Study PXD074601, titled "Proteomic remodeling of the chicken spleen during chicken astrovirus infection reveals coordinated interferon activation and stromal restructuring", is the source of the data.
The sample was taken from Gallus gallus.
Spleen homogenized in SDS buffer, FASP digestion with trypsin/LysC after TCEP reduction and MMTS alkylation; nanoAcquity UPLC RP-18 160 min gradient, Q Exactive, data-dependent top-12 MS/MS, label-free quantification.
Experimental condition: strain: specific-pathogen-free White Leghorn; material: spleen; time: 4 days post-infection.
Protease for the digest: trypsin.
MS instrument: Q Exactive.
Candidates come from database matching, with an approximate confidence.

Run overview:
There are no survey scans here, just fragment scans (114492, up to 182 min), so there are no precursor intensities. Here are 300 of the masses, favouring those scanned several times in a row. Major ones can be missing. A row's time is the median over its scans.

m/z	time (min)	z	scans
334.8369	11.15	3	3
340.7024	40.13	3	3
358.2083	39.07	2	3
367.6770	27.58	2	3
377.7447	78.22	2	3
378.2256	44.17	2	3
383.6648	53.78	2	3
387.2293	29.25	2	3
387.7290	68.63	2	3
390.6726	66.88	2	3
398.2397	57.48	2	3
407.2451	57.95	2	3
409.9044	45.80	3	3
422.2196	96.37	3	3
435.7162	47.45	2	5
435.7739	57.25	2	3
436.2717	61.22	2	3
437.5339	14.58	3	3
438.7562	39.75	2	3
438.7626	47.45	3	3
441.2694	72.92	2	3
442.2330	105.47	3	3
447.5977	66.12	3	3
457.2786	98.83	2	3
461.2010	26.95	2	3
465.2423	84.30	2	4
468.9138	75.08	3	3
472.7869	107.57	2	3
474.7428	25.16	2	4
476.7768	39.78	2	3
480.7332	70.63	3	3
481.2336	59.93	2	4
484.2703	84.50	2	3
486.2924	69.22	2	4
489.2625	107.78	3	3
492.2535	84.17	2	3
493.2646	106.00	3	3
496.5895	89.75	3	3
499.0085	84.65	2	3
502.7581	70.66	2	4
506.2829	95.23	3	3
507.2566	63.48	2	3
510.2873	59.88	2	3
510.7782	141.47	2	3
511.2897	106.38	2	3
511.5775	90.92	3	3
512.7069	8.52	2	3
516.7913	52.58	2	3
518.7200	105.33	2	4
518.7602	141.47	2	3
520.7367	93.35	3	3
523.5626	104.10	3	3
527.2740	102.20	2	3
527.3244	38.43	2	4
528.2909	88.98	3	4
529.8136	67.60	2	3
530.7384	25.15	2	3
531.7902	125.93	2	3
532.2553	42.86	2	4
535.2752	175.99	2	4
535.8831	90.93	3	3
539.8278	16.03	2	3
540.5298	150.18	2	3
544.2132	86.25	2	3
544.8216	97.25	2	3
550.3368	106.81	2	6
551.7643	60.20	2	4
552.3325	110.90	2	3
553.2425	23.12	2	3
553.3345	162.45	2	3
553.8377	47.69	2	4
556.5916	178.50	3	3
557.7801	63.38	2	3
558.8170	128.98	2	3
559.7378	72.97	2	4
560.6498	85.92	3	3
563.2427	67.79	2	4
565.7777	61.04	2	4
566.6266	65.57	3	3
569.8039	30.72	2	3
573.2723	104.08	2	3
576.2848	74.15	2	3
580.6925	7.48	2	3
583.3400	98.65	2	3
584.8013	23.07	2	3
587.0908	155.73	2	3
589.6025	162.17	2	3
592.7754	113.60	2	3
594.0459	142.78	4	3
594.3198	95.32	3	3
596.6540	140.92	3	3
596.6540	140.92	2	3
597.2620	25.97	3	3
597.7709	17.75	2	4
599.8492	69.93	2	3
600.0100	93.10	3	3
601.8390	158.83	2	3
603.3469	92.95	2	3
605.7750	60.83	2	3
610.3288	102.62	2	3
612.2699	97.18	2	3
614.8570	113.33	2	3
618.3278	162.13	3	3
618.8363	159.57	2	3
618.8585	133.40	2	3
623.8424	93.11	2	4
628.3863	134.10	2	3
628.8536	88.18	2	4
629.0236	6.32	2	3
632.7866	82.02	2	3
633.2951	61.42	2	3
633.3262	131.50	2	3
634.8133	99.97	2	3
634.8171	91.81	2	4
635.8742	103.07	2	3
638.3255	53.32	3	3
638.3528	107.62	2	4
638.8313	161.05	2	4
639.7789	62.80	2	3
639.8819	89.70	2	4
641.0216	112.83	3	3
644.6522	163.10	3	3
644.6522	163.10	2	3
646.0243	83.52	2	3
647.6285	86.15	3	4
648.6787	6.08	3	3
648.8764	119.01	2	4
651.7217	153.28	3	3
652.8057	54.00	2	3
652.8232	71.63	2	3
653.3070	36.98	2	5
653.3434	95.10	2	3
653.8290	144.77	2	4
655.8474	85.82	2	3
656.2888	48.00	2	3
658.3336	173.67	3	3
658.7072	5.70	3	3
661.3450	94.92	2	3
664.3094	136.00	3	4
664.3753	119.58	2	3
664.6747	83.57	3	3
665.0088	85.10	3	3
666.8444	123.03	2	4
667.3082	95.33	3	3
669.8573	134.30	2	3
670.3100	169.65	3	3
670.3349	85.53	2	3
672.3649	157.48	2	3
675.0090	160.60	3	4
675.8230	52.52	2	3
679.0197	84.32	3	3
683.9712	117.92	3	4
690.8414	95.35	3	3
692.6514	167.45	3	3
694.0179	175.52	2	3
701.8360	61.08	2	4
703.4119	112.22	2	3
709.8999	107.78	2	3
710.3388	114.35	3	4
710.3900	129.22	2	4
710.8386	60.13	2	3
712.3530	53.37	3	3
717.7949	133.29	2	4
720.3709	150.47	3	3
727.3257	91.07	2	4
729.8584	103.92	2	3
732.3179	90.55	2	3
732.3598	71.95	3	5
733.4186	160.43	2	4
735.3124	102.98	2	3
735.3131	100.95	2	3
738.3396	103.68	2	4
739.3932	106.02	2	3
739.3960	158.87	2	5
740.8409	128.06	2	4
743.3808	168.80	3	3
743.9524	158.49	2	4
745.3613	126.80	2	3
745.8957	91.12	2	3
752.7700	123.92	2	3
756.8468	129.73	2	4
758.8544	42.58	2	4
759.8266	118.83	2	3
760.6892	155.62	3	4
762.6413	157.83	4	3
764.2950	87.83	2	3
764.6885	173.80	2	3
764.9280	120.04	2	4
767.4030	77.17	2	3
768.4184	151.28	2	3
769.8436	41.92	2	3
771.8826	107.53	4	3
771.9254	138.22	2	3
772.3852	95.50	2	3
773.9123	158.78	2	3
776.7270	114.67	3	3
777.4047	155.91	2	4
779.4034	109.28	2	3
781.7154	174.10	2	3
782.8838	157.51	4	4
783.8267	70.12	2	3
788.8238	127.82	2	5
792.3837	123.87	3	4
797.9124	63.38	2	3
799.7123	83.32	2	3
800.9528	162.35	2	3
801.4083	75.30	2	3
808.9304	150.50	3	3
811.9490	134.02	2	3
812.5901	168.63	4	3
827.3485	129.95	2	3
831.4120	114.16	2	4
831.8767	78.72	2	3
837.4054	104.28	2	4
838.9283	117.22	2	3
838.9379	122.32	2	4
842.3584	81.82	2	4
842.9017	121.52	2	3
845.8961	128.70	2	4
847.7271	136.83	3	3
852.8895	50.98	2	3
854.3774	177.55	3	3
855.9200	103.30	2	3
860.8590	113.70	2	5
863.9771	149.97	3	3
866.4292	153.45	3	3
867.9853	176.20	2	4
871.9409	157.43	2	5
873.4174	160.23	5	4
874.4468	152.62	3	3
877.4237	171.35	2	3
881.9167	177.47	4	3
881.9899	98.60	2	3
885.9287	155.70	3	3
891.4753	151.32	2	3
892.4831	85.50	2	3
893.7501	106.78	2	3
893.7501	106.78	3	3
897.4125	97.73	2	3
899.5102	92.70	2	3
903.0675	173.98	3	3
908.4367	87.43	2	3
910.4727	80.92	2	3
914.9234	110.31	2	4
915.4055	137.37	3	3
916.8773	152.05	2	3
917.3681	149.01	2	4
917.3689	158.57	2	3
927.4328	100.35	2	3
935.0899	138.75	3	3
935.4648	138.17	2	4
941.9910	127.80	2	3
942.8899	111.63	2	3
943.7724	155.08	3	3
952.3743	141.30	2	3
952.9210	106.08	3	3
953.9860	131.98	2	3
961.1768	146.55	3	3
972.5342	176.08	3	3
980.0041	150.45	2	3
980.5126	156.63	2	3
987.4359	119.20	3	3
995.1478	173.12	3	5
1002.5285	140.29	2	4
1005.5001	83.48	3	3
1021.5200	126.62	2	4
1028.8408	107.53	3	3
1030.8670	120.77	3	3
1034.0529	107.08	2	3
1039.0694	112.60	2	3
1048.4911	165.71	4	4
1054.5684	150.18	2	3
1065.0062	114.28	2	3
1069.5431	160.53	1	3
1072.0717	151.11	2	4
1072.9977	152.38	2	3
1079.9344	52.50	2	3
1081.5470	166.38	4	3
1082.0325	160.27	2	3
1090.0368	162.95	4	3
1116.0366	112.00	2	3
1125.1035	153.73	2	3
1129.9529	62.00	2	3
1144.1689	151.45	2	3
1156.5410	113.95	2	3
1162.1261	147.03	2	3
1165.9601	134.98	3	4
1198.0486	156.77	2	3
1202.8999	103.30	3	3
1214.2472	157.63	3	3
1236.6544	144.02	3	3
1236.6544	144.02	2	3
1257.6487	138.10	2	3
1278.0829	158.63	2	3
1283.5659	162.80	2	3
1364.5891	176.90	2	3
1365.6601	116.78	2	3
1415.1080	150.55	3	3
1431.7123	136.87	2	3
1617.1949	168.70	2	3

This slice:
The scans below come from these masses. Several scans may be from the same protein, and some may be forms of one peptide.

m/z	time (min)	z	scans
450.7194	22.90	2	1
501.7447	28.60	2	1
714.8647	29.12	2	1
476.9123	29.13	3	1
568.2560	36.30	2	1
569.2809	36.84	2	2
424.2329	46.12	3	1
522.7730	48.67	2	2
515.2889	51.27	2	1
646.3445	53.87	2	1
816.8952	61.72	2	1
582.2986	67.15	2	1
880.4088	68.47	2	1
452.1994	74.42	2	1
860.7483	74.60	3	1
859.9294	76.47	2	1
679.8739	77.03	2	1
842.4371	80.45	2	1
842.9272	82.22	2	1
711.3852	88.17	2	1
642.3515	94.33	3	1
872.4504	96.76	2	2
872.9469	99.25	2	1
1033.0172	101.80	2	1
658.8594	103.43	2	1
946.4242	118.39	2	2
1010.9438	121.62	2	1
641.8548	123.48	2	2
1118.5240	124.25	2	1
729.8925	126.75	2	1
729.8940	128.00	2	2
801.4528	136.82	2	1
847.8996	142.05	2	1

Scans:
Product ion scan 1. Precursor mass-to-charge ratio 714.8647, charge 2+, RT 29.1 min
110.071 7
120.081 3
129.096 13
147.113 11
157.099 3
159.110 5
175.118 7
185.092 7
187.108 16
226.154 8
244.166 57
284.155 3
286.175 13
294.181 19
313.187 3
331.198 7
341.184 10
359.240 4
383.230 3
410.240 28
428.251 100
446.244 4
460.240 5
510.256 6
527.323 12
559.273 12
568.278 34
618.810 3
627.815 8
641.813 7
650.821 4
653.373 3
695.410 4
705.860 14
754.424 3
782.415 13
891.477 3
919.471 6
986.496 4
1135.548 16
Fragment matches: 147.113 -> y1 +K, 294.181 -> y2 +F, 510.256 -> y4 +TD, 986.496 -> y8, 653.373 -> b7, 782.415 -> b8 +E, 919.471 -> b9 +H, 460.240 -> b9++, 1135.548 -> b11 +TD, 568.278 -> b11++, 641.813 -> b12++ +F, 559.273 -> b11-H2O++, 754.424 -> a8, 891.477 -> a9, 705.860 -> precursor-H2O++, 110.071 -> H immonium, 120.081 -> F immonium
Interpretation: GAASRPIEHTDFK
Assignment confidence: very high, 99%
Competing matches: none found

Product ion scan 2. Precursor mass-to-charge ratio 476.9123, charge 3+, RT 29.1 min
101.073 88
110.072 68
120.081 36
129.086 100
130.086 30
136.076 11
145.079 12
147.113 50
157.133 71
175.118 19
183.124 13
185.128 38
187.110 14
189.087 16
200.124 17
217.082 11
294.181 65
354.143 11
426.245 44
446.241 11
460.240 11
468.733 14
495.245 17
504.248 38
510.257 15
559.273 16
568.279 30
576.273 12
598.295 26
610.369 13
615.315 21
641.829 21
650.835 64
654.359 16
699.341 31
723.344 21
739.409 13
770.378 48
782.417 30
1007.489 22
Same neutral mass as scan 1, at another charge and at about the same time. Recurring here: scan 1's b8, b9++, b11++, y1, y2 and y4.
Fragment matches: 147.113 -> y1 +K, 294.181 -> y2 +F, 510.257 -> y4 +TD, 615.315 -> y10++, 650.835 -> y11++ +A, 782.417 -> b8, 460.240 -> b9++ +H, 568.279 -> b11++ +TD, 130.086 -> y1-NH3, 641.829 -> y11-H2O++, 559.273 -> b11-H2O++, 101.073 -> a2, 189.087 -> int TD-CO, 217.082 -> int TD, 354.143 -> int HTD, 110.072 -> H immonium, 120.081 -> F immonium
Interpretation: GAASRPIEHTDFK
Assignment confidence: very high, 99%
Competing matches: none found

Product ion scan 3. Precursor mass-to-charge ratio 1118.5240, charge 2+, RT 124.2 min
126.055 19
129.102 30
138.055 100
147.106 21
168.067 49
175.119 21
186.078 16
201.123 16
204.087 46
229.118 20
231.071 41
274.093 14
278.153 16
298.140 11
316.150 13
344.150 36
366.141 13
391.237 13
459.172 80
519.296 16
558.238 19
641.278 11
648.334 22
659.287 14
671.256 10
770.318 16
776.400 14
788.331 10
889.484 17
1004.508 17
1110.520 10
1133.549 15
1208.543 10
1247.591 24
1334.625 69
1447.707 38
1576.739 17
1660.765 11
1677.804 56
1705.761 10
Fragment matches: 278.153 -> y2 +MK, 391.237 -> y3 +L, 519.296 -> y4 +Q, 648.334 -> y5 +E, 776.400 -> y6 +Q, 889.484 -> y7 +L, 1004.508 -> y8 +D, 1133.549 -> y9 +E, 1247.591 -> y10 +N, 1334.625 -> y11 +S, 1447.707 -> y12 +L, 1576.739 -> y13 +E, 1677.804 -> y14 +T, 459.172 -> b4, 558.238 -> b5 +V, 659.287 -> b6 +T, 788.331 -> b7 +E, 129.102 -> y1-H2O, 1660.765 -> y14-NH3, 641.278 -> b6-H2O, 770.318 -> b7-H2O, 316.150 -> a3, 201.123 -> int VT, 229.118 -> int DL
Interpretation: DDLDVTELSNEDLQEQLMK as its M+1 isotope
Assignment confidence: very high, 99%
Competing matches: none found

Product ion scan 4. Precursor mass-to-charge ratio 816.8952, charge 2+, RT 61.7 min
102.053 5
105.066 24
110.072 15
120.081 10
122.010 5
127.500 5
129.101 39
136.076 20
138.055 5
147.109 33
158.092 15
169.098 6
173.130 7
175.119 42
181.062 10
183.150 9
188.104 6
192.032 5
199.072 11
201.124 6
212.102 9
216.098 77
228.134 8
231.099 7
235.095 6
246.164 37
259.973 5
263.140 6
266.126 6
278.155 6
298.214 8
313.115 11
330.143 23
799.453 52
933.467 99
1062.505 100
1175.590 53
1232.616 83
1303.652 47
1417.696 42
Fragment matches: 175.119 -> y1 +R, 933.467 -> y9, 1062.505 -> y10 +E, 1175.590 -> y11 +L, 1232.616 -> y12 +G, 1303.652 -> y13 +A, 1417.696 -> y14 +N, 216.098 -> b2 +SQ, 330.143 -> b3 +N, 158.092 -> y1-NH3, 199.072 -> b2-NH3, 313.115 -> b3-NH3, 188.104 -> a2, 173.130 -> int SL-CO, 201.124 -> int SL, 231.099 -> int ET
Interpretation: SQNAGLEGSLAETEAR
Assignment confidence: high, 90%
Competing matches: none found

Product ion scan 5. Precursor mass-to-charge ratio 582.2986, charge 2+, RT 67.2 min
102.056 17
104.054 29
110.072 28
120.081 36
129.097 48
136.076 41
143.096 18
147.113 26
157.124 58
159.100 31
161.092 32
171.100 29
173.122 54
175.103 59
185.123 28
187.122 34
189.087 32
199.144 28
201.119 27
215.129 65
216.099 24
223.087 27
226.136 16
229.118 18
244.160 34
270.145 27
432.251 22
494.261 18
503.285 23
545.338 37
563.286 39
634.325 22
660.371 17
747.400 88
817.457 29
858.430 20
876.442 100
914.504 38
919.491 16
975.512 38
Fragment matches: 545.338 -> y5, 660.371 -> y6 +D, 747.400 -> y7 +S, 876.442 -> y8 +E, 975.512 -> y9 +V, 189.087 -> b2 +TS, 858.430 -> y8-H2O, 270.145 -> b3-H2O, 161.092 -> a2, 102.056 -> E immonium
Interpretation: TSVESDISGLR
Assignment confidence: very high, 99%
Competing matches: none found

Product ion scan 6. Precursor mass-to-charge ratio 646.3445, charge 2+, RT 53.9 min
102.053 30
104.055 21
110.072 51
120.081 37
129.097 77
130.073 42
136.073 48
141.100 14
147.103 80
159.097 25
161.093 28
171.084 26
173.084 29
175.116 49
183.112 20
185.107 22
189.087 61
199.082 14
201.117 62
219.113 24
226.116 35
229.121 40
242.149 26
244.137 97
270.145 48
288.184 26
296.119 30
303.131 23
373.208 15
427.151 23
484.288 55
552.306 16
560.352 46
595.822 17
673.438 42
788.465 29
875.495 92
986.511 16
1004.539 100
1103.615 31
Relative to scan 5, this peptide measures about 128.09 Da heavier. The peaks in common include that scan's b2. Moved by the same mass: that scan's y5 to 673.438 (y6 here), y6 to 788.465 (y7 here), y7 to 875.495 (y8 here), y8 to 1004.539 (y9 here), y9 to 1103.615 (y10 here).
Fragment matches: 560.352 -> y5, 673.438 -> y6 +I, 788.465 -> y7 +D, 875.495 -> y8 +S, 1004.539 -> y9 +E, 1103.615 -> y10 +V, 552.306 -> y10++, 595.822 -> y11++ +S, 189.087 -> b2 +TS, 270.145 -> b3-H2O, 161.093 -> a2
Interpretation: TSVESDISGLRK
Assignment confidence: very high, 99%
Competing matches: none found

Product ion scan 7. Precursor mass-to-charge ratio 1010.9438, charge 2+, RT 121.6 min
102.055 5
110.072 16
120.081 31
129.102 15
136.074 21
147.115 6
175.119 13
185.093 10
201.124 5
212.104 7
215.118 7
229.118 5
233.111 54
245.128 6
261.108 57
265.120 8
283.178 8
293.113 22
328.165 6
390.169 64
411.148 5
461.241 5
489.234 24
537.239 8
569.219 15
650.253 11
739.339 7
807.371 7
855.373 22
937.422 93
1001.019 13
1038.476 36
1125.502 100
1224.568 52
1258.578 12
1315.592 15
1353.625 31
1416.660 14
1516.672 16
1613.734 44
Fragment matches: 175.119 -> y1 +R, 411.148 -> y3 +SC[Methylthio], 569.219 -> y5 +SA, 937.422 -> y9, 1038.476 -> y10 +T, 1125.502 -> y11 +S, 1224.568 -> y12 +V, 1353.625 -> y13 +E, 1516.672 -> y14 +Y, 1613.734 -> y15 +P, 807.371 -> y15++, 102.055 -> a1, 201.124 -> int IS, 229.118 -> int EV, 245.128 -> int FP, 265.120 -> int YE-CO, 293.113 -> int YE, 390.169 -> int PYE, 489.234 -> int PYEV, 120.081 -> F immonium, 136.074 -> Y immonium
Interpretation: EMFPYEVSTPTGISASC[Methylthio]R
Assignment confidence: very high, 99%
Competing matches: none found

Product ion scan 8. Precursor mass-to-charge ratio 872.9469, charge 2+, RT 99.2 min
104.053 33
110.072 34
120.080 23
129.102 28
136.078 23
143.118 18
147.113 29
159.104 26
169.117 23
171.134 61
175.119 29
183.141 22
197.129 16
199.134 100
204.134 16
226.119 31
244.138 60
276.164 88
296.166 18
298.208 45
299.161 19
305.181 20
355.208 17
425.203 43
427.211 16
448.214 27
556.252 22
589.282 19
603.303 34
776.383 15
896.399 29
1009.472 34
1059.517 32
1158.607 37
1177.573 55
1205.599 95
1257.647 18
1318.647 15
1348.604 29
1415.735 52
Fragment matches: 175.119 -> y1 +R, 276.164 -> y2 +T, 896.399 -> y8, 1009.472 -> y9 +I, 1205.599 -> y11 +PV, 603.303 -> y11++, 1415.735 -> y13 +PL, 104.053 -> M immonium
Interpretation: TPMPLPVISSTTEN[Deamidated]TR
Assignment confidence: moderate, 75%
Competing matches: none found

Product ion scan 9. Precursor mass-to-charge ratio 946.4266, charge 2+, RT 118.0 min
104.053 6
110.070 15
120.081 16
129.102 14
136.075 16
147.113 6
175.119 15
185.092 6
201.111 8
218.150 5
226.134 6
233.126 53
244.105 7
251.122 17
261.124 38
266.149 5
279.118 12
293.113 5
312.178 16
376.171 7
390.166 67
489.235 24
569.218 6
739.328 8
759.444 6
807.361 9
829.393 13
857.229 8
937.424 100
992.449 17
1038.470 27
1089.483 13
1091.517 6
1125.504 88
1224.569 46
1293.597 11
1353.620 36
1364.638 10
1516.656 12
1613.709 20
Relative to scan 7, the neutral mass is about 129.03 Da lighter. Recurring here: that scan's y9, y10, y11, y12, y13, y14, y15 and y15++.
Fragment matches: 175.119 -> y1 +R, 569.218 -> y5, 739.328 -> y7 +GI, 937.424 -> y9 +PT, 1038.470 -> y10 +T, 1125.504 -> y11 +S, 1224.569 -> y12 +V, 1353.620 -> y13 +E, 1516.656 -> y14 +Y, 1613.709 -> y15 +P, 807.361 -> y15++, 279.118 -> b2 +MF, 376.171 -> b3 +P, 251.122 -> a2, 233.126 -> int PY-CO, 261.124 -> int PY, 293.113 -> int YE, 390.166 -> int PYE, 489.235 -> int PYEV, 104.053 -> M immonium, 120.081 -> F immonium, 136.075 -> Y immonium
Interpretation: MFPYEVSTPTGISASC[Methylthio]R
Assignment confidence: very high, 99%
Competing matches: none found

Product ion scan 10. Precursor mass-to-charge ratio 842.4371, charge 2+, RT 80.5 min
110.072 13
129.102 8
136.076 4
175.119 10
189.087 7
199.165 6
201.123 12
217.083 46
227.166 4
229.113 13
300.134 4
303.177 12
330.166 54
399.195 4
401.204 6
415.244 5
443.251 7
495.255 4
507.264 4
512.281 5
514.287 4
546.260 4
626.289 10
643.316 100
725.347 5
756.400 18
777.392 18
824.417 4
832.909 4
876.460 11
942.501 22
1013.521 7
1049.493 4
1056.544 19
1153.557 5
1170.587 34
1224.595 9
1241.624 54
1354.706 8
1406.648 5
Fragment matches: 175.119 -> y1 +R, 303.177 -> y2 +Q, 546.260 -> y5 +GGE, 643.316 -> y6 +P, 756.400 -> y7 +L, 942.501 -> y9 +VS, 1056.544 -> y10 +N, 1170.587 -> y11 +N, 1241.624 -> y12 +A, 1354.706 -> y13 +I, 217.083 -> b2 +SE, 330.166 -> b3 +L, 443.251 -> b4 +I, 514.287 -> b5 +A, 626.289 -> y6-NH3, 1153.557 -> y11-NH3, 1224.595 -> y12-NH3, 725.347 -> b7-NH3, 824.417 -> b8-NH3, 189.087 -> a2, 201.123 -> int SL
Interpretation: SELIANNVSLPGGEQR
Assignment confidence: very high, 99%
Competing matches: none found

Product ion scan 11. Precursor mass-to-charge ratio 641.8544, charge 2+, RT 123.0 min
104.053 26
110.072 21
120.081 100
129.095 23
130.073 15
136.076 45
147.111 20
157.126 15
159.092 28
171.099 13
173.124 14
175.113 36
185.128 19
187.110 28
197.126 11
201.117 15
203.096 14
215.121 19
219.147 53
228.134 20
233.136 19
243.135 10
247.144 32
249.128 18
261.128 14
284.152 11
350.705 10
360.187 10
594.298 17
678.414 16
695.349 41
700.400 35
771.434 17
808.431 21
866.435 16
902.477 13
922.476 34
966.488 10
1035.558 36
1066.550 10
Fragment matches: 594.298 -> y5, 695.349 -> y6 +T, 808.431 -> y7 +L, 922.476 -> y8 +N, 1035.558 -> y9 +L, 247.144 -> b2 +FV, 219.147 -> a2, 120.081 -> F immonium
Interpretation: FVLNLTSFNAR as its M+1 isotope
Assignment confidence: very high, 99%
Competing matches: none found

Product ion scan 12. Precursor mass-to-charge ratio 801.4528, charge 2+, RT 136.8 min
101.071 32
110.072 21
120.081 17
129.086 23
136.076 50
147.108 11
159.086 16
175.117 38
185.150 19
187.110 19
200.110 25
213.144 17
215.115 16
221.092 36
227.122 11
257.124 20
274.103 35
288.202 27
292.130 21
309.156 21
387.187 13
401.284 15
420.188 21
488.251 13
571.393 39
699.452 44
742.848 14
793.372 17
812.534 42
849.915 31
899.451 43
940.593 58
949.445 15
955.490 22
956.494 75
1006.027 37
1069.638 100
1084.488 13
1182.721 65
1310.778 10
Fragment matches: 175.117 -> y1 +R, 288.202 -> y2 +L, 401.284 -> y3 +I, 571.393 -> y5 +GL, 699.452 -> y6 +Q, 812.534 -> y7 +L, 940.593 -> y8 +Q, 1069.638 -> y9 +E, 1182.721 -> y10 +L, 1310.778 -> y11 +Q, 221.092 -> b2 +YG, 292.130 -> b3 +A, 420.188 -> b4 +Q, 257.124 -> int GAQ, 101.071 -> Q immonium, 136.076 -> Y immonium
Interpretation: YGAQLEQLQGLILR
Assignment confidence: very high, 99%
Competing matches: none found

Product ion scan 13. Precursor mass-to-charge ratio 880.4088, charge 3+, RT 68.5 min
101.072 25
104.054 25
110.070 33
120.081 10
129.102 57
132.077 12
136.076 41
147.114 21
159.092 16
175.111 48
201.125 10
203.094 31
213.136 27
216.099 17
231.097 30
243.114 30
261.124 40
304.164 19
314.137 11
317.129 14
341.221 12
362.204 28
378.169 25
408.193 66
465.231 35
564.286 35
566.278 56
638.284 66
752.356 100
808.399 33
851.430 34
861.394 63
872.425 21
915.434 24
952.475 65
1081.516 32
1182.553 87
Fragment matches: 147.114 -> y1 +K, 465.231 -> y5, 566.278 -> y6 +T, 752.356 -> y7 +W, 851.430 -> y8 +V, 952.475 -> y9 +T, 1081.516 -> y10 +E, 1182.553 -> y11 +T, 808.399 -> b7, 129.102 -> y1-H2O, 201.125 -> int VT, 216.099 -> int SQ, 231.097 -> int TE, 101.072 -> Q immonium, 110.070 -> H immonium, 136.076 -> Y immonium, 159.092 -> W immonium
Interpretation: VVEHNQTYSQDGVTETVWTSGSSK
Assignment confidence: high, 90%
Competing matches: none found

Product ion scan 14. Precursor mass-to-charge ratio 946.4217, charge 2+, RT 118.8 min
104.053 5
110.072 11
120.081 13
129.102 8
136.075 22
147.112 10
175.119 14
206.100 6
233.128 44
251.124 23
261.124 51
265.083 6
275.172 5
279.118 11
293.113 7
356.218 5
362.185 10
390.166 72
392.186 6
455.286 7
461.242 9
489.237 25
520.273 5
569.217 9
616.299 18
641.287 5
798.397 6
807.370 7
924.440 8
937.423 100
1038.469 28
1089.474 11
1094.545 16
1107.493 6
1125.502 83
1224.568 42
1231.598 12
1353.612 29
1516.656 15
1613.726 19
Same precursor as scan 9. The peaks in common include that scan's y5, y9, y10, y11, y12, y13, y15 and y15++.
Fragment matches: 175.119 -> y1 +R, 569.217 -> y5, 937.423 -> y9, 1038.469 -> y10 +T, 1125.502 -> y11 +S, 1224.568 -> y12 +V, 1353.612 -> y13 +E, 1613.726 -> y15 +PY, 807.370 -> y15++, 279.118 -> b2 +MF, 1107.493 -> y11-H2O, 251.124 -> a2, 233.128 -> int PY-CO, 261.124 -> int PY, 293.113 -> int YE, 390.166 -> int PYE, 489.237 -> int PYEV, 104.053 -> M immonium, 120.081 -> F immonium, 136.075 -> Y immonium
Interpretation: MFPYEVSTPTGISASC[Methylthio]R
Assignment confidence: very high, 99%
Competing matches: none found

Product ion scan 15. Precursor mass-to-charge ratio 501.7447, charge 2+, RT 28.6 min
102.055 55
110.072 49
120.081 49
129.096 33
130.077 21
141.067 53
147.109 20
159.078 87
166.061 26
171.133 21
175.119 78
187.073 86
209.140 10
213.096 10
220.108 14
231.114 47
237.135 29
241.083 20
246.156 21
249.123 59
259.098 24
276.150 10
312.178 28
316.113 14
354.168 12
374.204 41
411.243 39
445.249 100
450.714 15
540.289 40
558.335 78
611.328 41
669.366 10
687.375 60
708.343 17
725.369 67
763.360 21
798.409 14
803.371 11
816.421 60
Fragment matches: 175.119 -> y1 +R, 246.156 -> y2 +A, 445.249 -> y4 +AQ, 558.335 -> y5 +L, 687.375 -> y6 +E, 816.421 -> y7 +E, 187.073 -> b2 +GE, 316.113 -> b3 +E, 669.366 -> y6-H2O, 798.409 -> y7-H2O, 159.078 -> a2, 102.055 -> E immonium
Interpretation: GEEELAQAR
Assignment confidence: very high, 99%
Competing matches: none found

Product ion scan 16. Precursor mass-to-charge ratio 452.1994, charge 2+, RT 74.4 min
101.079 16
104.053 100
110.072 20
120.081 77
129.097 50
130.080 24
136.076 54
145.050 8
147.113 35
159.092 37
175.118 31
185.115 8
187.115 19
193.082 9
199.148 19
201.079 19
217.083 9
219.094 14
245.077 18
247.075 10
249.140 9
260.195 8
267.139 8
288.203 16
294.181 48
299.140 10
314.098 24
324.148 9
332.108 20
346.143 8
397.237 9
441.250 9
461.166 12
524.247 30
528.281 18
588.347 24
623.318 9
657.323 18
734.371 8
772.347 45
Fragment matches: 147.113 -> y1 +K, 294.181 -> y2 +F, 441.250 -> y3 +F, 528.281 -> y4 +S, 657.323 -> y5 +E, 772.347 -> y6 +D, 247.075 -> b2 +MD, 314.098 -> int DES-H2O, 332.108 -> int DES, 104.053 -> M immonium, 120.081 -> F immonium
Interpretation: MDESFFK
Assignment confidence: very high, 99%
Competing matches: none found

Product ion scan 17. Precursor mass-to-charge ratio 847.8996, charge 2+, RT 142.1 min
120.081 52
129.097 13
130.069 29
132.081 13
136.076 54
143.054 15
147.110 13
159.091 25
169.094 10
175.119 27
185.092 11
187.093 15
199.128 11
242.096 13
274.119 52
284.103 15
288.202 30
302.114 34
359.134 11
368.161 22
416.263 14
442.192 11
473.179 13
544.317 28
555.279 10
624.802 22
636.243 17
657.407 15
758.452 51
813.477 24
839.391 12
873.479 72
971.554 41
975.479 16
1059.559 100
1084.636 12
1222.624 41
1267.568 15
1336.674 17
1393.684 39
Fragment matches: 175.119 -> y1 +R, 288.202 -> y2 +L, 416.263 -> y3 +Q, 544.317 -> y4 +Q, 657.407 -> y5 +I, 758.452 -> y6 +T, 873.479 -> y7 +D, 1059.559 -> y8 +W, 1222.624 -> y9 +Y, 1336.674 -> y10 +N, 1393.684 -> y11 +G, 302.114 -> b2 +DW, 359.134 -> b3 +G, 473.179 -> b4 +N, 636.243 -> b5 +Y, 284.103 -> b2-H2O, 274.119 -> a2, 839.391 -> precursor-NH3++, 136.076 -> Y immonium, 159.091 -> W immonium
Interpretation: DWGNYWDTIQQLR
Assignment confidence: very high, 99%
Competing matches: none found

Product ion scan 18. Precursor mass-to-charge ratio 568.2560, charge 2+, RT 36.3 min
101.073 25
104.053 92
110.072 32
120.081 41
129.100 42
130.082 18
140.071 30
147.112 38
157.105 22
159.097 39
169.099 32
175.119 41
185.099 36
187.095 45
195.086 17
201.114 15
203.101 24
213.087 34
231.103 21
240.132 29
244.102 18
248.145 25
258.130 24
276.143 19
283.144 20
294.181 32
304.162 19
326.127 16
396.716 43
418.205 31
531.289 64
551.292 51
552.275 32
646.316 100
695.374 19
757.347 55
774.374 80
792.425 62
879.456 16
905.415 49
Fragment matches: 175.119 -> y1 +R, 304.162 -> y2 +E, 418.205 -> y3 +N, 531.289 -> y4 +L, 646.316 -> y5 +D, 774.374 -> y6 +Q, 905.415 -> y7 +M, 757.347 -> y6-NH3, 213.087 -> b2-H2O, 203.101 -> a2, 104.053 -> M immonium
Interpretation: ETMQDLNER
Assignment confidence: very high, 99%
Competing matches: none found

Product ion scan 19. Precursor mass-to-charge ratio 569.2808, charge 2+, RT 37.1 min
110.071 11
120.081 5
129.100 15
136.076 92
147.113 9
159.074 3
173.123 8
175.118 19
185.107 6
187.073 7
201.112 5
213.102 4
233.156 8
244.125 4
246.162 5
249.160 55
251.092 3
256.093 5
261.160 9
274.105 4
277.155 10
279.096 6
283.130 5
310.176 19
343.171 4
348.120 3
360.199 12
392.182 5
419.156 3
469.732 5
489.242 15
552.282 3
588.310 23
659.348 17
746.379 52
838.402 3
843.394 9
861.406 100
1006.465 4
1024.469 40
Fragment matches: 175.118 -> y1 +R, 360.199 -> y3 +NA, 489.242 -> y4 +E, 588.310 -> y5 +V, 659.348 -> y6 +A, 746.379 -> y7 +S, 861.406 -> y8 +D, 1024.469 -> y9 +Y, 277.155 -> b2 +IY, 392.182 -> b3 +D, 343.171 -> y3-NH3, 843.394 -> y8-H2O, 1006.465 -> y9-H2O, 249.160 -> a2, 256.093 -> int DSA-H2O, 274.105 -> int DSA, 279.096 -> int YD, 136.076 -> Y immonium
Interpretation: IYDSAVENAR
Assignment confidence: very high, 99%
Competing matches: none found

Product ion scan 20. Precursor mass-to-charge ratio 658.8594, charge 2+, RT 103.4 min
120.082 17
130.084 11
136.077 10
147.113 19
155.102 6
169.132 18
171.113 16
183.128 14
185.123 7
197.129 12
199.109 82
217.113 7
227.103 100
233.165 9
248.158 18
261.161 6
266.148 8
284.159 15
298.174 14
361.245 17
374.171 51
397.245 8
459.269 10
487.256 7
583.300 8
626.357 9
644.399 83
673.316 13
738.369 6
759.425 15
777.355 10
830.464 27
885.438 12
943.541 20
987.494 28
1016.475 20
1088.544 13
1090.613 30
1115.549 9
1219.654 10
Fragment matches: 147.113 -> y1 +K, 248.158 -> y2 +T, 361.245 -> y3 +L, 644.399 -> y6 +PSV, 759.425 -> y7 +D, 830.464 -> y8 +A, 943.541 -> y9 +L, 1090.613 -> y10 +F, 1219.654 -> y11 +E, 227.103 -> b2 +PE, 374.171 -> b3 +F, 487.256 -> b4 +L, 673.316 -> b6 +AD, 130.084 -> y1-NH3, 199.109 -> a2, 233.165 -> int FL-CO, 261.161 -> int FL, 266.148 -> int PSV-H2O, 284.159 -> int PSV, 397.245 -> int PSVL, 120.082 -> F immonium
Interpretation: PEFLADPSVLTK
Assignment confidence: very high, 99%
Competing matches: none found
Likely also present: TPVMFDAYEIK (2+, m/z 657.33): 298.174 -> b3, 738.369 -> y6, 885.438 -> y7, 1016.475 -> y8, 1115.549 -> y9

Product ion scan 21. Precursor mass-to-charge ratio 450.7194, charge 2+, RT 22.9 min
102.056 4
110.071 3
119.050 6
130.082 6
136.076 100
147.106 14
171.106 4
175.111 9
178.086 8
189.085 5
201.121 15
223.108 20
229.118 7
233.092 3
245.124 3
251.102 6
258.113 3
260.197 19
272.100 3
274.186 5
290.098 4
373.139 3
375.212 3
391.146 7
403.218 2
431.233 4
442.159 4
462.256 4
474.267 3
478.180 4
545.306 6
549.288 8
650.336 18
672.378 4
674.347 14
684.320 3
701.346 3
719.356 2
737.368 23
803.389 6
Fragment matches: 260.197 -> y2 +IK, 462.256 -> y4 +SD, 549.288 -> y5 +S, 650.336 -> y6 +T, 737.368 -> y7 +S, 251.102 -> b2 +YS, 719.356 -> y7-H2O, 233.092 -> b2-H2O, 223.108 -> a2, 229.118 -> int DI, 290.098 -> int SSD, 391.146 -> int TSSD, 136.076 -> Y immonium
Interpretation: YSTSSDIK
Assignment confidence: very high, 99%
Competing matches: none found

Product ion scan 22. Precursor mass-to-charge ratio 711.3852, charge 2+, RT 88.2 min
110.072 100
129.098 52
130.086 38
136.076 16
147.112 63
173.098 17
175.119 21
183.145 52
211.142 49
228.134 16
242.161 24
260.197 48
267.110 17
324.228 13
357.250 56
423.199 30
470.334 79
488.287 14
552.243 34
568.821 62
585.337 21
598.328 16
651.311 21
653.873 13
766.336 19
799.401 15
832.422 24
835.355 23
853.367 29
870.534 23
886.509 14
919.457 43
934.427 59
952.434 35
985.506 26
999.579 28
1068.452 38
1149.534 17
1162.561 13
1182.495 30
Fragment matches: 147.112 -> y1 +K, 260.197 -> y2 +L, 470.334 -> y4 +PL, 870.534 -> y8, 999.579 -> y9 +E, 568.821 -> y10++ +H, 653.873 -> y12++ +GI, 423.199 -> b4, 552.243 -> b5 +E, 651.311 -> b6 +V, 766.336 -> b7 +D, 853.367 -> b8 +S, 952.434 -> b9 +V, 1162.561 -> b11 +PL, 130.086 -> y1-NH3, 835.355 -> b8-H2O, 934.427 -> b9-H2O, 211.142 -> int PL, 267.110 -> int HE, 324.228 -> int PLL, 110.072 -> H immonium
Interpretation: DGIHEVDSVPLLK
Assignment confidence: very high, 99%
Competing matches: none found
Likely also present: AGLNC[Methylthio]STENMPIK (2+, m/z 712.32): 357.250 -> y3, 488.287 -> y4, 832.422 -> y7, 919.457 -> y8, 1068.452 -> y9, 1182.495 -> y10

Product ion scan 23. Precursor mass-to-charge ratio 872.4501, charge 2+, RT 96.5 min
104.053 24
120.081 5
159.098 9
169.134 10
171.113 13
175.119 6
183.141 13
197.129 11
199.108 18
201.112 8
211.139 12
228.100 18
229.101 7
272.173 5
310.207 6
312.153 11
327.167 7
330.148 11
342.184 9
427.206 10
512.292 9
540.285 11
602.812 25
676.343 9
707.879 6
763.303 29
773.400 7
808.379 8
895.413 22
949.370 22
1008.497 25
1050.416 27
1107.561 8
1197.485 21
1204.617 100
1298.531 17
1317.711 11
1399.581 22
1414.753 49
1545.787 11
Fragment matches: 175.119 -> y1 +R, 808.379 -> y7, 895.413 -> y8 +S, 1008.497 -> y9 +I, 1107.561 -> y10 +V, 1204.617 -> y11 +P, 602.812 -> y11++, 1317.711 -> y12 +L, 1414.753 -> y13 +P, 707.879 -> y13++, 1545.787 -> y14 +M, 773.400 -> y14++, 199.108 -> b2 +TP, 330.148 -> b3 +M, 427.206 -> b4 +P, 540.285 -> b5 +L, 171.113 -> a2, 512.292 -> a5, 169.134 -> int PV-CO, 197.129 -> int PV, 229.101 -> int PM, 342.184 -> int MPL, 104.053 -> M immonium
Interpretation: TPMPLPVISSTTENTR
Assignment confidence: very high, 99%
Competing matches: none found
Likely also present: ASSVTTFTGEPNMC[Methylthio]PR (2+, m/z 872.38): 272.173 -> y2, 763.303 -> y6, 949.370 -> y8, 1050.416 -> y9, 1197.485 -> y10, 1298.531 -> y11, 1399.581 -> y12

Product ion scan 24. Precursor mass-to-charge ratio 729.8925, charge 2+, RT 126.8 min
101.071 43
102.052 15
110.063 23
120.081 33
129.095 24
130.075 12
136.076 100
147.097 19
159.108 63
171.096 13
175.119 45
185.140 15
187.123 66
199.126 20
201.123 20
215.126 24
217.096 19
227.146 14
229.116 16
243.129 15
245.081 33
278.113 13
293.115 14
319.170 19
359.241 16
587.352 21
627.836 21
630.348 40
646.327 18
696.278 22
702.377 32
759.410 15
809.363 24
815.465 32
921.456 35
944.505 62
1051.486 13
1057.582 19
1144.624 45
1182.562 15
Fragment matches: 175.119 -> y1 +R, 359.241 -> y3 +AL, 587.352 -> y5 +LD, 702.377 -> y6 +D, 815.465 -> y7 +I, 944.505 -> y8 +E, 1057.582 -> y9 +L, 1144.624 -> y10 +S, 627.836 -> y11-H2O++, 101.071 -> Q immonium
Interpretation: SVQSLEIDLDALR
Assignment confidence: very high, 99%
Competing matches: none found

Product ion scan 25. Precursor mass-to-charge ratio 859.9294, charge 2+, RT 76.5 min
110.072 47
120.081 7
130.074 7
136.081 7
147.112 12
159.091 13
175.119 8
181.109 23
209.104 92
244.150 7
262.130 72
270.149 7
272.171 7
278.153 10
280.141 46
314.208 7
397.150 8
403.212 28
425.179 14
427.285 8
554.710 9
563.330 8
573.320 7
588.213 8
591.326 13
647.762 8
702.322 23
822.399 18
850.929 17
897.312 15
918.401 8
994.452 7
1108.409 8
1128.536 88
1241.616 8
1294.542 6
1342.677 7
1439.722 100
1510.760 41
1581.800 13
Fragment matches: 175.119 -> y1 +R, 272.171 -> y2 +P, 403.212 -> y3 +M, 702.322 -> y6 +PSD, 918.401 -> y8 +SE, 1128.536 -> y10 +PI, 1241.616 -> y11 +L, 1342.677 -> y12 +T, 1439.722 -> y13 +P, 1510.760 -> y14 +A, 1581.800 -> y15 +A, 209.104 -> b2 +HA, 280.141 -> b3 +A, 591.326 -> b6 +PTL, 262.130 -> b3-H2O, 573.320 -> b6-H2O, 181.109 -> a2, 563.330 -> a6, 850.929 -> precursor-H2O++, 110.072 -> H immonium
Interpretation: HAAPTLPISEPSDMPR
Assignment confidence: very high, 99%
Competing matches: none found

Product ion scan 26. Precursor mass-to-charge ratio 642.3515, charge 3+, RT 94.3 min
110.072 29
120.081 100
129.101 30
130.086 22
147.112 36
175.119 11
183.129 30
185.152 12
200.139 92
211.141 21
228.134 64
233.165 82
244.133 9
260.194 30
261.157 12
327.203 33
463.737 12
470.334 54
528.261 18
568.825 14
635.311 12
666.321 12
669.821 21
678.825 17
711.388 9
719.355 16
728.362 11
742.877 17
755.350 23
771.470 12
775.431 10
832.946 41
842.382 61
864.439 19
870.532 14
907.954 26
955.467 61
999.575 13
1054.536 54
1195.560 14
Compared with scan 22, this peptide measures about 503.28 Da heavier. Shared peaks include that scan's y1, y2, y4, y8, y9 and y10++.
Fragment matches: 147.112 -> y1 +K, 260.194 -> y2 +L, 470.334 -> y4 +PL, 771.470 -> y7 +DSV, 870.532 -> y8 +V, 999.575 -> y9 +E, 568.825 -> y10++ +H, 711.388 -> y13++ +DGI, 775.431 -> y14++ +K, 832.946 -> y15++ +D, 261.157 -> b2 +FI, 463.737 -> b8++, 528.261 -> b9++ +E, 635.311 -> b11++ +VD, 678.825 -> b12++ +S, 728.362 -> b13++ +V, 129.101 -> y1-H2O, 130.086 -> y1-NH3, 244.133 -> b4-NH3++, 669.821 -> b12-H2O++, 719.355 -> b13-H2O++, 233.165 -> a2, 110.072 -> H immonium, 120.081 -> F immonium
Interpretation: FIDKDGIHEVDSVPLLK
Assignment confidence: very high, 99%
Competing matches: none found

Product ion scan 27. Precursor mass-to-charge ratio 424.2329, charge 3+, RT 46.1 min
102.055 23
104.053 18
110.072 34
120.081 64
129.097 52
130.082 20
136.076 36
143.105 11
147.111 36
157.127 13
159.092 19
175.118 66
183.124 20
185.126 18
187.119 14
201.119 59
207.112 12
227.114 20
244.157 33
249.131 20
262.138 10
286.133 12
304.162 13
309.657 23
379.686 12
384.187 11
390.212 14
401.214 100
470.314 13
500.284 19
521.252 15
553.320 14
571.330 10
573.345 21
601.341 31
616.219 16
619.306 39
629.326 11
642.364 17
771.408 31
Fragment matches: 175.118 -> y1 +R, 304.162 -> y2 +E, 401.214 -> y3 +P, 500.284 -> y4 +V, 629.326 -> y5 +E, 571.330 -> b5, 642.364 -> b6 +A, 771.408 -> b7 +E, 384.187 -> y3-NH3, 553.320 -> b5-H2O, 102.055 -> E immonium, 104.053 -> M immonium
Interpretation: KPLMTAEVPER
Assignment confidence: very high, 99%
Competing matches: none found

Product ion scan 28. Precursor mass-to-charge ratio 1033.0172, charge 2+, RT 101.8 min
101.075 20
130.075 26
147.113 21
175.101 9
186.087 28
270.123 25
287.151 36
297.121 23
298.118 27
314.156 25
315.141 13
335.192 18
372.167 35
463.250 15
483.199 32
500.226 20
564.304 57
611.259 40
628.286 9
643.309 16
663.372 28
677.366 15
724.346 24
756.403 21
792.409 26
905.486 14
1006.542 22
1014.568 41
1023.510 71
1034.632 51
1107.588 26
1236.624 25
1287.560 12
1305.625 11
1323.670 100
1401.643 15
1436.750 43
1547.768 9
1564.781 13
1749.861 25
Fragment matches: 147.113 -> y1 +K, 335.192 -> y3 +ST, 463.250 -> y4 +Q, 564.304 -> y5 +T, 663.372 -> y6 +V, 792.409 -> y7 +E, 905.486 -> y8 +L, 1006.542 -> y9 +T, 1107.588 -> y10 +T, 1236.624 -> y11 +E, 1323.670 -> y12 +S, 1436.750 -> y13 +I, 1564.781 -> y14 +Q, 1749.861 -> y16 +GQ, 315.141 -> b2 +QW, 372.167 -> b3 +G, 500.226 -> b4 +Q, 628.286 -> b5 +Q, 1401.643 -> b12, 1547.768 -> y14-NH3, 298.118 -> b2-NH3, 483.199 -> b4-NH3, 611.259 -> b5-NH3, 724.346 -> b6-NH3, 287.151 -> a2, 1023.510 -> precursor-H2O++, 186.087 -> int GQ
Interpretation: QWGQQISETTLEVTQSTK as its M+1 isotope
Assignment confidence: very high, 99%
Competing matches: none found

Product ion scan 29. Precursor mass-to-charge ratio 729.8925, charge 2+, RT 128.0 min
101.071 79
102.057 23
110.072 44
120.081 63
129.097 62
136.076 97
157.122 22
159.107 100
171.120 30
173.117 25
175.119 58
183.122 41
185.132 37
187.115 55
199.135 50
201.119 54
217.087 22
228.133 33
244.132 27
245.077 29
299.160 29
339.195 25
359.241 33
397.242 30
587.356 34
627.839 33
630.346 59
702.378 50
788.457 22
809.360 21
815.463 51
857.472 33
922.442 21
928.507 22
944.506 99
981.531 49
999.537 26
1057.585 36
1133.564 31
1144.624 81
The same precursor as scan 24. Recurring here: that scan's y1, y3, y5, y6, y7, y8, y9 and y10.
Fragment matches: 175.119 -> y1 +R, 359.241 -> y3 +AL, 587.356 -> y5 +LD, 702.378 -> y6 +D, 815.463 -> y7 +I, 944.506 -> y8 +E, 1057.585 -> y9 +L, 1144.624 -> y10 +S, 627.839 -> y11-H2O++, 101.071 -> Q immonium, 102.057 -> E immonium
Interpretation: SVQSLEIDLDALR
Assignment confidence: very high, 99%
Competing matches: none found

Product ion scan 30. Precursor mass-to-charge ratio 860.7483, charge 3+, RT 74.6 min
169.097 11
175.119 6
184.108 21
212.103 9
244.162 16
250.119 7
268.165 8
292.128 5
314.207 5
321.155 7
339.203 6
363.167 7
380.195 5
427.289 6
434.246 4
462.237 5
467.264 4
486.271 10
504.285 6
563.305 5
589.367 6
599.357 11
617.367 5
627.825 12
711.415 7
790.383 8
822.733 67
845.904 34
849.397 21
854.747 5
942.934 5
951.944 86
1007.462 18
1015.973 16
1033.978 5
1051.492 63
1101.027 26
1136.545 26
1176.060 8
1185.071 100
Fragment matches: 175.119 -> y1 +R, 711.415 -> y7, 563.305 -> y10++ +ERE, 627.825 -> y11++ +E, 845.904 -> y15++, 951.944 -> y17++ +PD, 1015.973 -> y18++ +Q, 1051.492 -> y19++ +A, 1101.027 -> y20++ +V, 1136.545 -> y21++ +A, 1185.071 -> y22++ +P, 790.383 -> y22+++, 822.733 -> y23+++ +P, 212.103 -> b2 +NP, 380.195 -> b4 +PA, 942.934 -> y17-H2O++, 1007.462 -> y18-NH3++, 1176.060 -> y22-H2O++, 292.128 -> b3-NH3, 363.167 -> b4-NH3, 462.237 -> b5-NH3, 184.108 -> a2, 854.747 -> precursor-H2O+++, 169.097 -> int PA, 268.165 -> int PAV, 339.203 -> int PAVA, 467.264 -> int PAVAQ
Interpretation: NPPAVAQPDFSSDEEREPTPIGAR
Assignment confidence: high, 90%
Competing matches: none found

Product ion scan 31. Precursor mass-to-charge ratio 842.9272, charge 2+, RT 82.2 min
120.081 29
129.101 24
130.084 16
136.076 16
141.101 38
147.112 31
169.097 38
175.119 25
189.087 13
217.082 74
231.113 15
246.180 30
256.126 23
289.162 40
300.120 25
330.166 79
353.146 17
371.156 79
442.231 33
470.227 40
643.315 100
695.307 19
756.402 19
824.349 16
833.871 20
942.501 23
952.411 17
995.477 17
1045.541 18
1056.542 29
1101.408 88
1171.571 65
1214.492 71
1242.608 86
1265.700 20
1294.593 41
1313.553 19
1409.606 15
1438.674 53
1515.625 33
Compared with scan 10, this peptide measures about 0.98 Da heavier. Recurring here: that scan's b2, b3, y1, y6, y7, y9 and y10. Moved by the same mass: scan 10's y11 to 1171.571, y12 to 1242.608.
Fragment matches: 175.119 -> y1 +R, 643.315 -> y6, 756.402 -> y7 +L, 942.501 -> y9 +VS, 1056.542 -> y10 +N, 1171.571 -> y11 +N[Deamidated], 1242.608 -> y12 +A, 217.082 -> b2 +SE, 330.166 -> b3 +L, 189.087 -> a2
Interpretation: SELIAN[Deamidated]NVSLPGGEQR
Assignment confidence: very high, 98%
Competing matches: none found

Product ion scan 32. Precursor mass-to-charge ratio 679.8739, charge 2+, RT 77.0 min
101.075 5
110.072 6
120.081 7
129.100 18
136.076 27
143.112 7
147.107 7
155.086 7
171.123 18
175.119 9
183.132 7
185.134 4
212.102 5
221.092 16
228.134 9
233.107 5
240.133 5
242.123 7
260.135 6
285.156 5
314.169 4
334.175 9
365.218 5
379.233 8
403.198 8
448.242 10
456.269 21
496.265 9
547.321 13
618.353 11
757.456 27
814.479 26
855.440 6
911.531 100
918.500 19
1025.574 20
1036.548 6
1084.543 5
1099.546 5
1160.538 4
Fragment matches: 175.119 -> y1 +R, 547.321 -> y5, 757.456 -> y7 +PI, 379.233 -> y7++, 814.479 -> y8 +G, 911.531 -> y9 +P, 456.269 -> y9++, 1025.574 -> y10 +N, 221.092 -> b2 +YG, 334.175 -> b3 +I, 212.102 -> int NP, 228.134 -> int IN, 285.156 -> int GIN, 365.218 -> int PGPI, 136.076 -> Y immonium
Interpretation: YGINPGPIVATTR
Assignment confidence: very high, 99%
Competing matches: none found

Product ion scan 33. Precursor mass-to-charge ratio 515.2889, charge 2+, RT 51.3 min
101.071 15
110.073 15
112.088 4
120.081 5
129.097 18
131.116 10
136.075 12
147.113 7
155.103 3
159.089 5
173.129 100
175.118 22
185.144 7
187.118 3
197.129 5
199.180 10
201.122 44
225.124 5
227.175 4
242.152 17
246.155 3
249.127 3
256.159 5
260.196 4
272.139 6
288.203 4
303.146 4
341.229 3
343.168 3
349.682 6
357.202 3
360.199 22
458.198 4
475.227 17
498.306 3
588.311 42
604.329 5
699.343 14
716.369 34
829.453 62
Fragment matches: 175.118 -> y1 +R, 246.155 -> y2 +A, 360.199 -> y3 +N, 475.227 -> y4 +D, 588.311 -> y5 +I, 716.369 -> y6 +Q, 829.453 -> y7 +L, 201.122 -> b2 +TV, 458.198 -> y4-NH3, 699.343 -> y6-NH3, 349.682 -> y6-H2O++, 173.129 -> a2, 242.152 -> int LQ, 101.071 -> Q immonium, 112.088 -> R-NH3 immonium
Interpretation: TVLQIDNAR
Assignment confidence: very high, 99%
Competing matches: none found

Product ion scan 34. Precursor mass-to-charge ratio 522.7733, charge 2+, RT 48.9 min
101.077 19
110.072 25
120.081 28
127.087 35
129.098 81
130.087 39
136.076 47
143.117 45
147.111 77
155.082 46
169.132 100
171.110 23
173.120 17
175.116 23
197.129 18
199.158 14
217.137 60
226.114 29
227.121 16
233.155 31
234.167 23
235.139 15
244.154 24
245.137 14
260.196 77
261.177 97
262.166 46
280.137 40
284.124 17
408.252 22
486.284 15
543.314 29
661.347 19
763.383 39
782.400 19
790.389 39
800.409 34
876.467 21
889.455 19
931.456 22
Fragment matches: 147.111 -> y1 +K, 260.196 -> y2 +L, 486.284 -> y4 +PE, 543.314 -> y5 +G, 800.409 -> y7 +EQ, 931.456 -> y8 +M, 130.087 -> y1-NH3, 235.139 -> y4-NH3++, 782.400 -> y7-H2O, 227.121 -> b2-H2O, 217.137 -> a2, 284.124 -> int GPE
Interpretation: LMEQGPELK
Assignment confidence: very high, 99%
Competing matches: none found

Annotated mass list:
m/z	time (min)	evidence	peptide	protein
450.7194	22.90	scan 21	YSTSSDIK	Thymopoietin (Q5ZMN6)
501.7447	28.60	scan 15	GEEELAQAR	KRT18 (or a close relative)
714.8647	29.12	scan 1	GAASRPIEHTDFK	Thymopoietin (Q5ZMN6)
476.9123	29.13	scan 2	GAASRPIEHTDFK	Thymopoietin (Q5ZMN6)
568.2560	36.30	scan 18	ETMQDLNER	KRT18 (or a close relative)
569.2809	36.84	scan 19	IYDSAVENAR	KRT18 (or a close relative)
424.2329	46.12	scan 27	KPLMTAEVPER	Thymopoietin (Q5ZMN6)
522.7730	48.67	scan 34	LMEQGPELK	Thymopoietin (Q5ZMN6)
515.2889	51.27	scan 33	TVLQIDNAR	KRT18 (or a close relative)
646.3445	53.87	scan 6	TSVESDISGLRK	KRT18 (or a close relative)
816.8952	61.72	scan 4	SQNAGLEGSLAETEAR	KRT18 (or a close relative)
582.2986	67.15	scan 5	TSVESDISGLR	KRT18 (or a close relative)
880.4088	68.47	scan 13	VVEHNQTYSQDGVTETVWTSGSSK	Thymopoietin (Q5ZMN6)
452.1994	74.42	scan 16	MDESFFK	Thymopoietin (Q5ZMN6)
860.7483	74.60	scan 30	NPPAVAQPDFSSDEEREPTPIGAR	Thymopoietin (Q5ZMN6)
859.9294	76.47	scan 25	HAAPTLPISEPSDMPR	Thymopoietin (Q5ZMN6)
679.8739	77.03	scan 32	YGINPGPIVATTR	Thymopoietin (Q5ZMN6)
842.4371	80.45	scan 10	SELIANNVSLPGGEQR	Thymopoietin (Q5ZMN6)
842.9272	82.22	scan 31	SELIAN[Deamidated]NVSLPGGEQR	Thymopoietin (Q5ZMN6)
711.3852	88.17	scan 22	DGIHEVDSVPLLK	PSMB2
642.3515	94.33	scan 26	FIDKDGIHEVDSVPLLK	PSMB2
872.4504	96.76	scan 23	TPMPLPVISSTTENTR	Thymopoietin (Q5ZMN6)
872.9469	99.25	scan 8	TPMPLPVISSTTEN[Deamidated]TR (uncertain)	Thymopoietin (Q5ZMN6), if the peptide is right
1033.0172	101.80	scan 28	QWGQQISETTLEVTQSTK as its M+1 isotope	KRT18 (or a close relative)
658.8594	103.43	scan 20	PEFLADPSVLTK	Thymopoietin (Q5ZMN6)
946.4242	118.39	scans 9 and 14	MFPYEVSTPTGISASC[Methylthio]R	Thymopoietin (Q5ZMN6)
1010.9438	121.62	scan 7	EMFPYEVSTPTGISASC[Methylthio]R	Thymopoietin (Q5ZMN6)
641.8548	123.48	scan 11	FVLNLTSFNAR as its M+1 isotope	PSMB2
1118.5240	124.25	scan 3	DDLDVTELSNEDLQEQLMK as its M+1 isotope	Thymopoietin (Q5ZMN6)
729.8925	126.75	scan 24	SVQSLEIDLDALR	KRT18 (or a close relative)
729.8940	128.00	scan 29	SVQSLEIDLDALR	KRT18 (or a close relative)
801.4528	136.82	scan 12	YGAQLEQLQGLILR	KRT18 (or a close relative)
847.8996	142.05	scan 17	DWGNYWDTIQQLR	KRT18 (or a close relative)

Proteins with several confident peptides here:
- Scans 1, 2, 3, 7, 9, 10, 13, 14, 16, 20, 21, 23, 25, 27, 30, 31, 32 and 34: 15 peptides of Thymopoietin (RCJMB04_1i19, Q5ZMN6). These scans cover residues 2-13, 18-33, 49-72, 95-126, 136-160, 204-227, 292-307, 312-322, 337-354, 359-378 and 383-390 of its 446 residues. Scan 8 may belong here too.
- Scans 4, 5, 6, 12, 15, 17, 18, 19, 24, 28, 29 and 33: 11 peptides of Keratin 18 (KRT18, A0A8V1A2T7). These scans cover residues 83-91, 126-138, 141-159, 177-188, 271-288 and 303-354 of its 429 residues.
- Scans 11, 22 and 26: 3 peptides of Proteasome subunit beta (PSMB2, R4GLB3). These scans cover residues 171-198 of its 201 residues.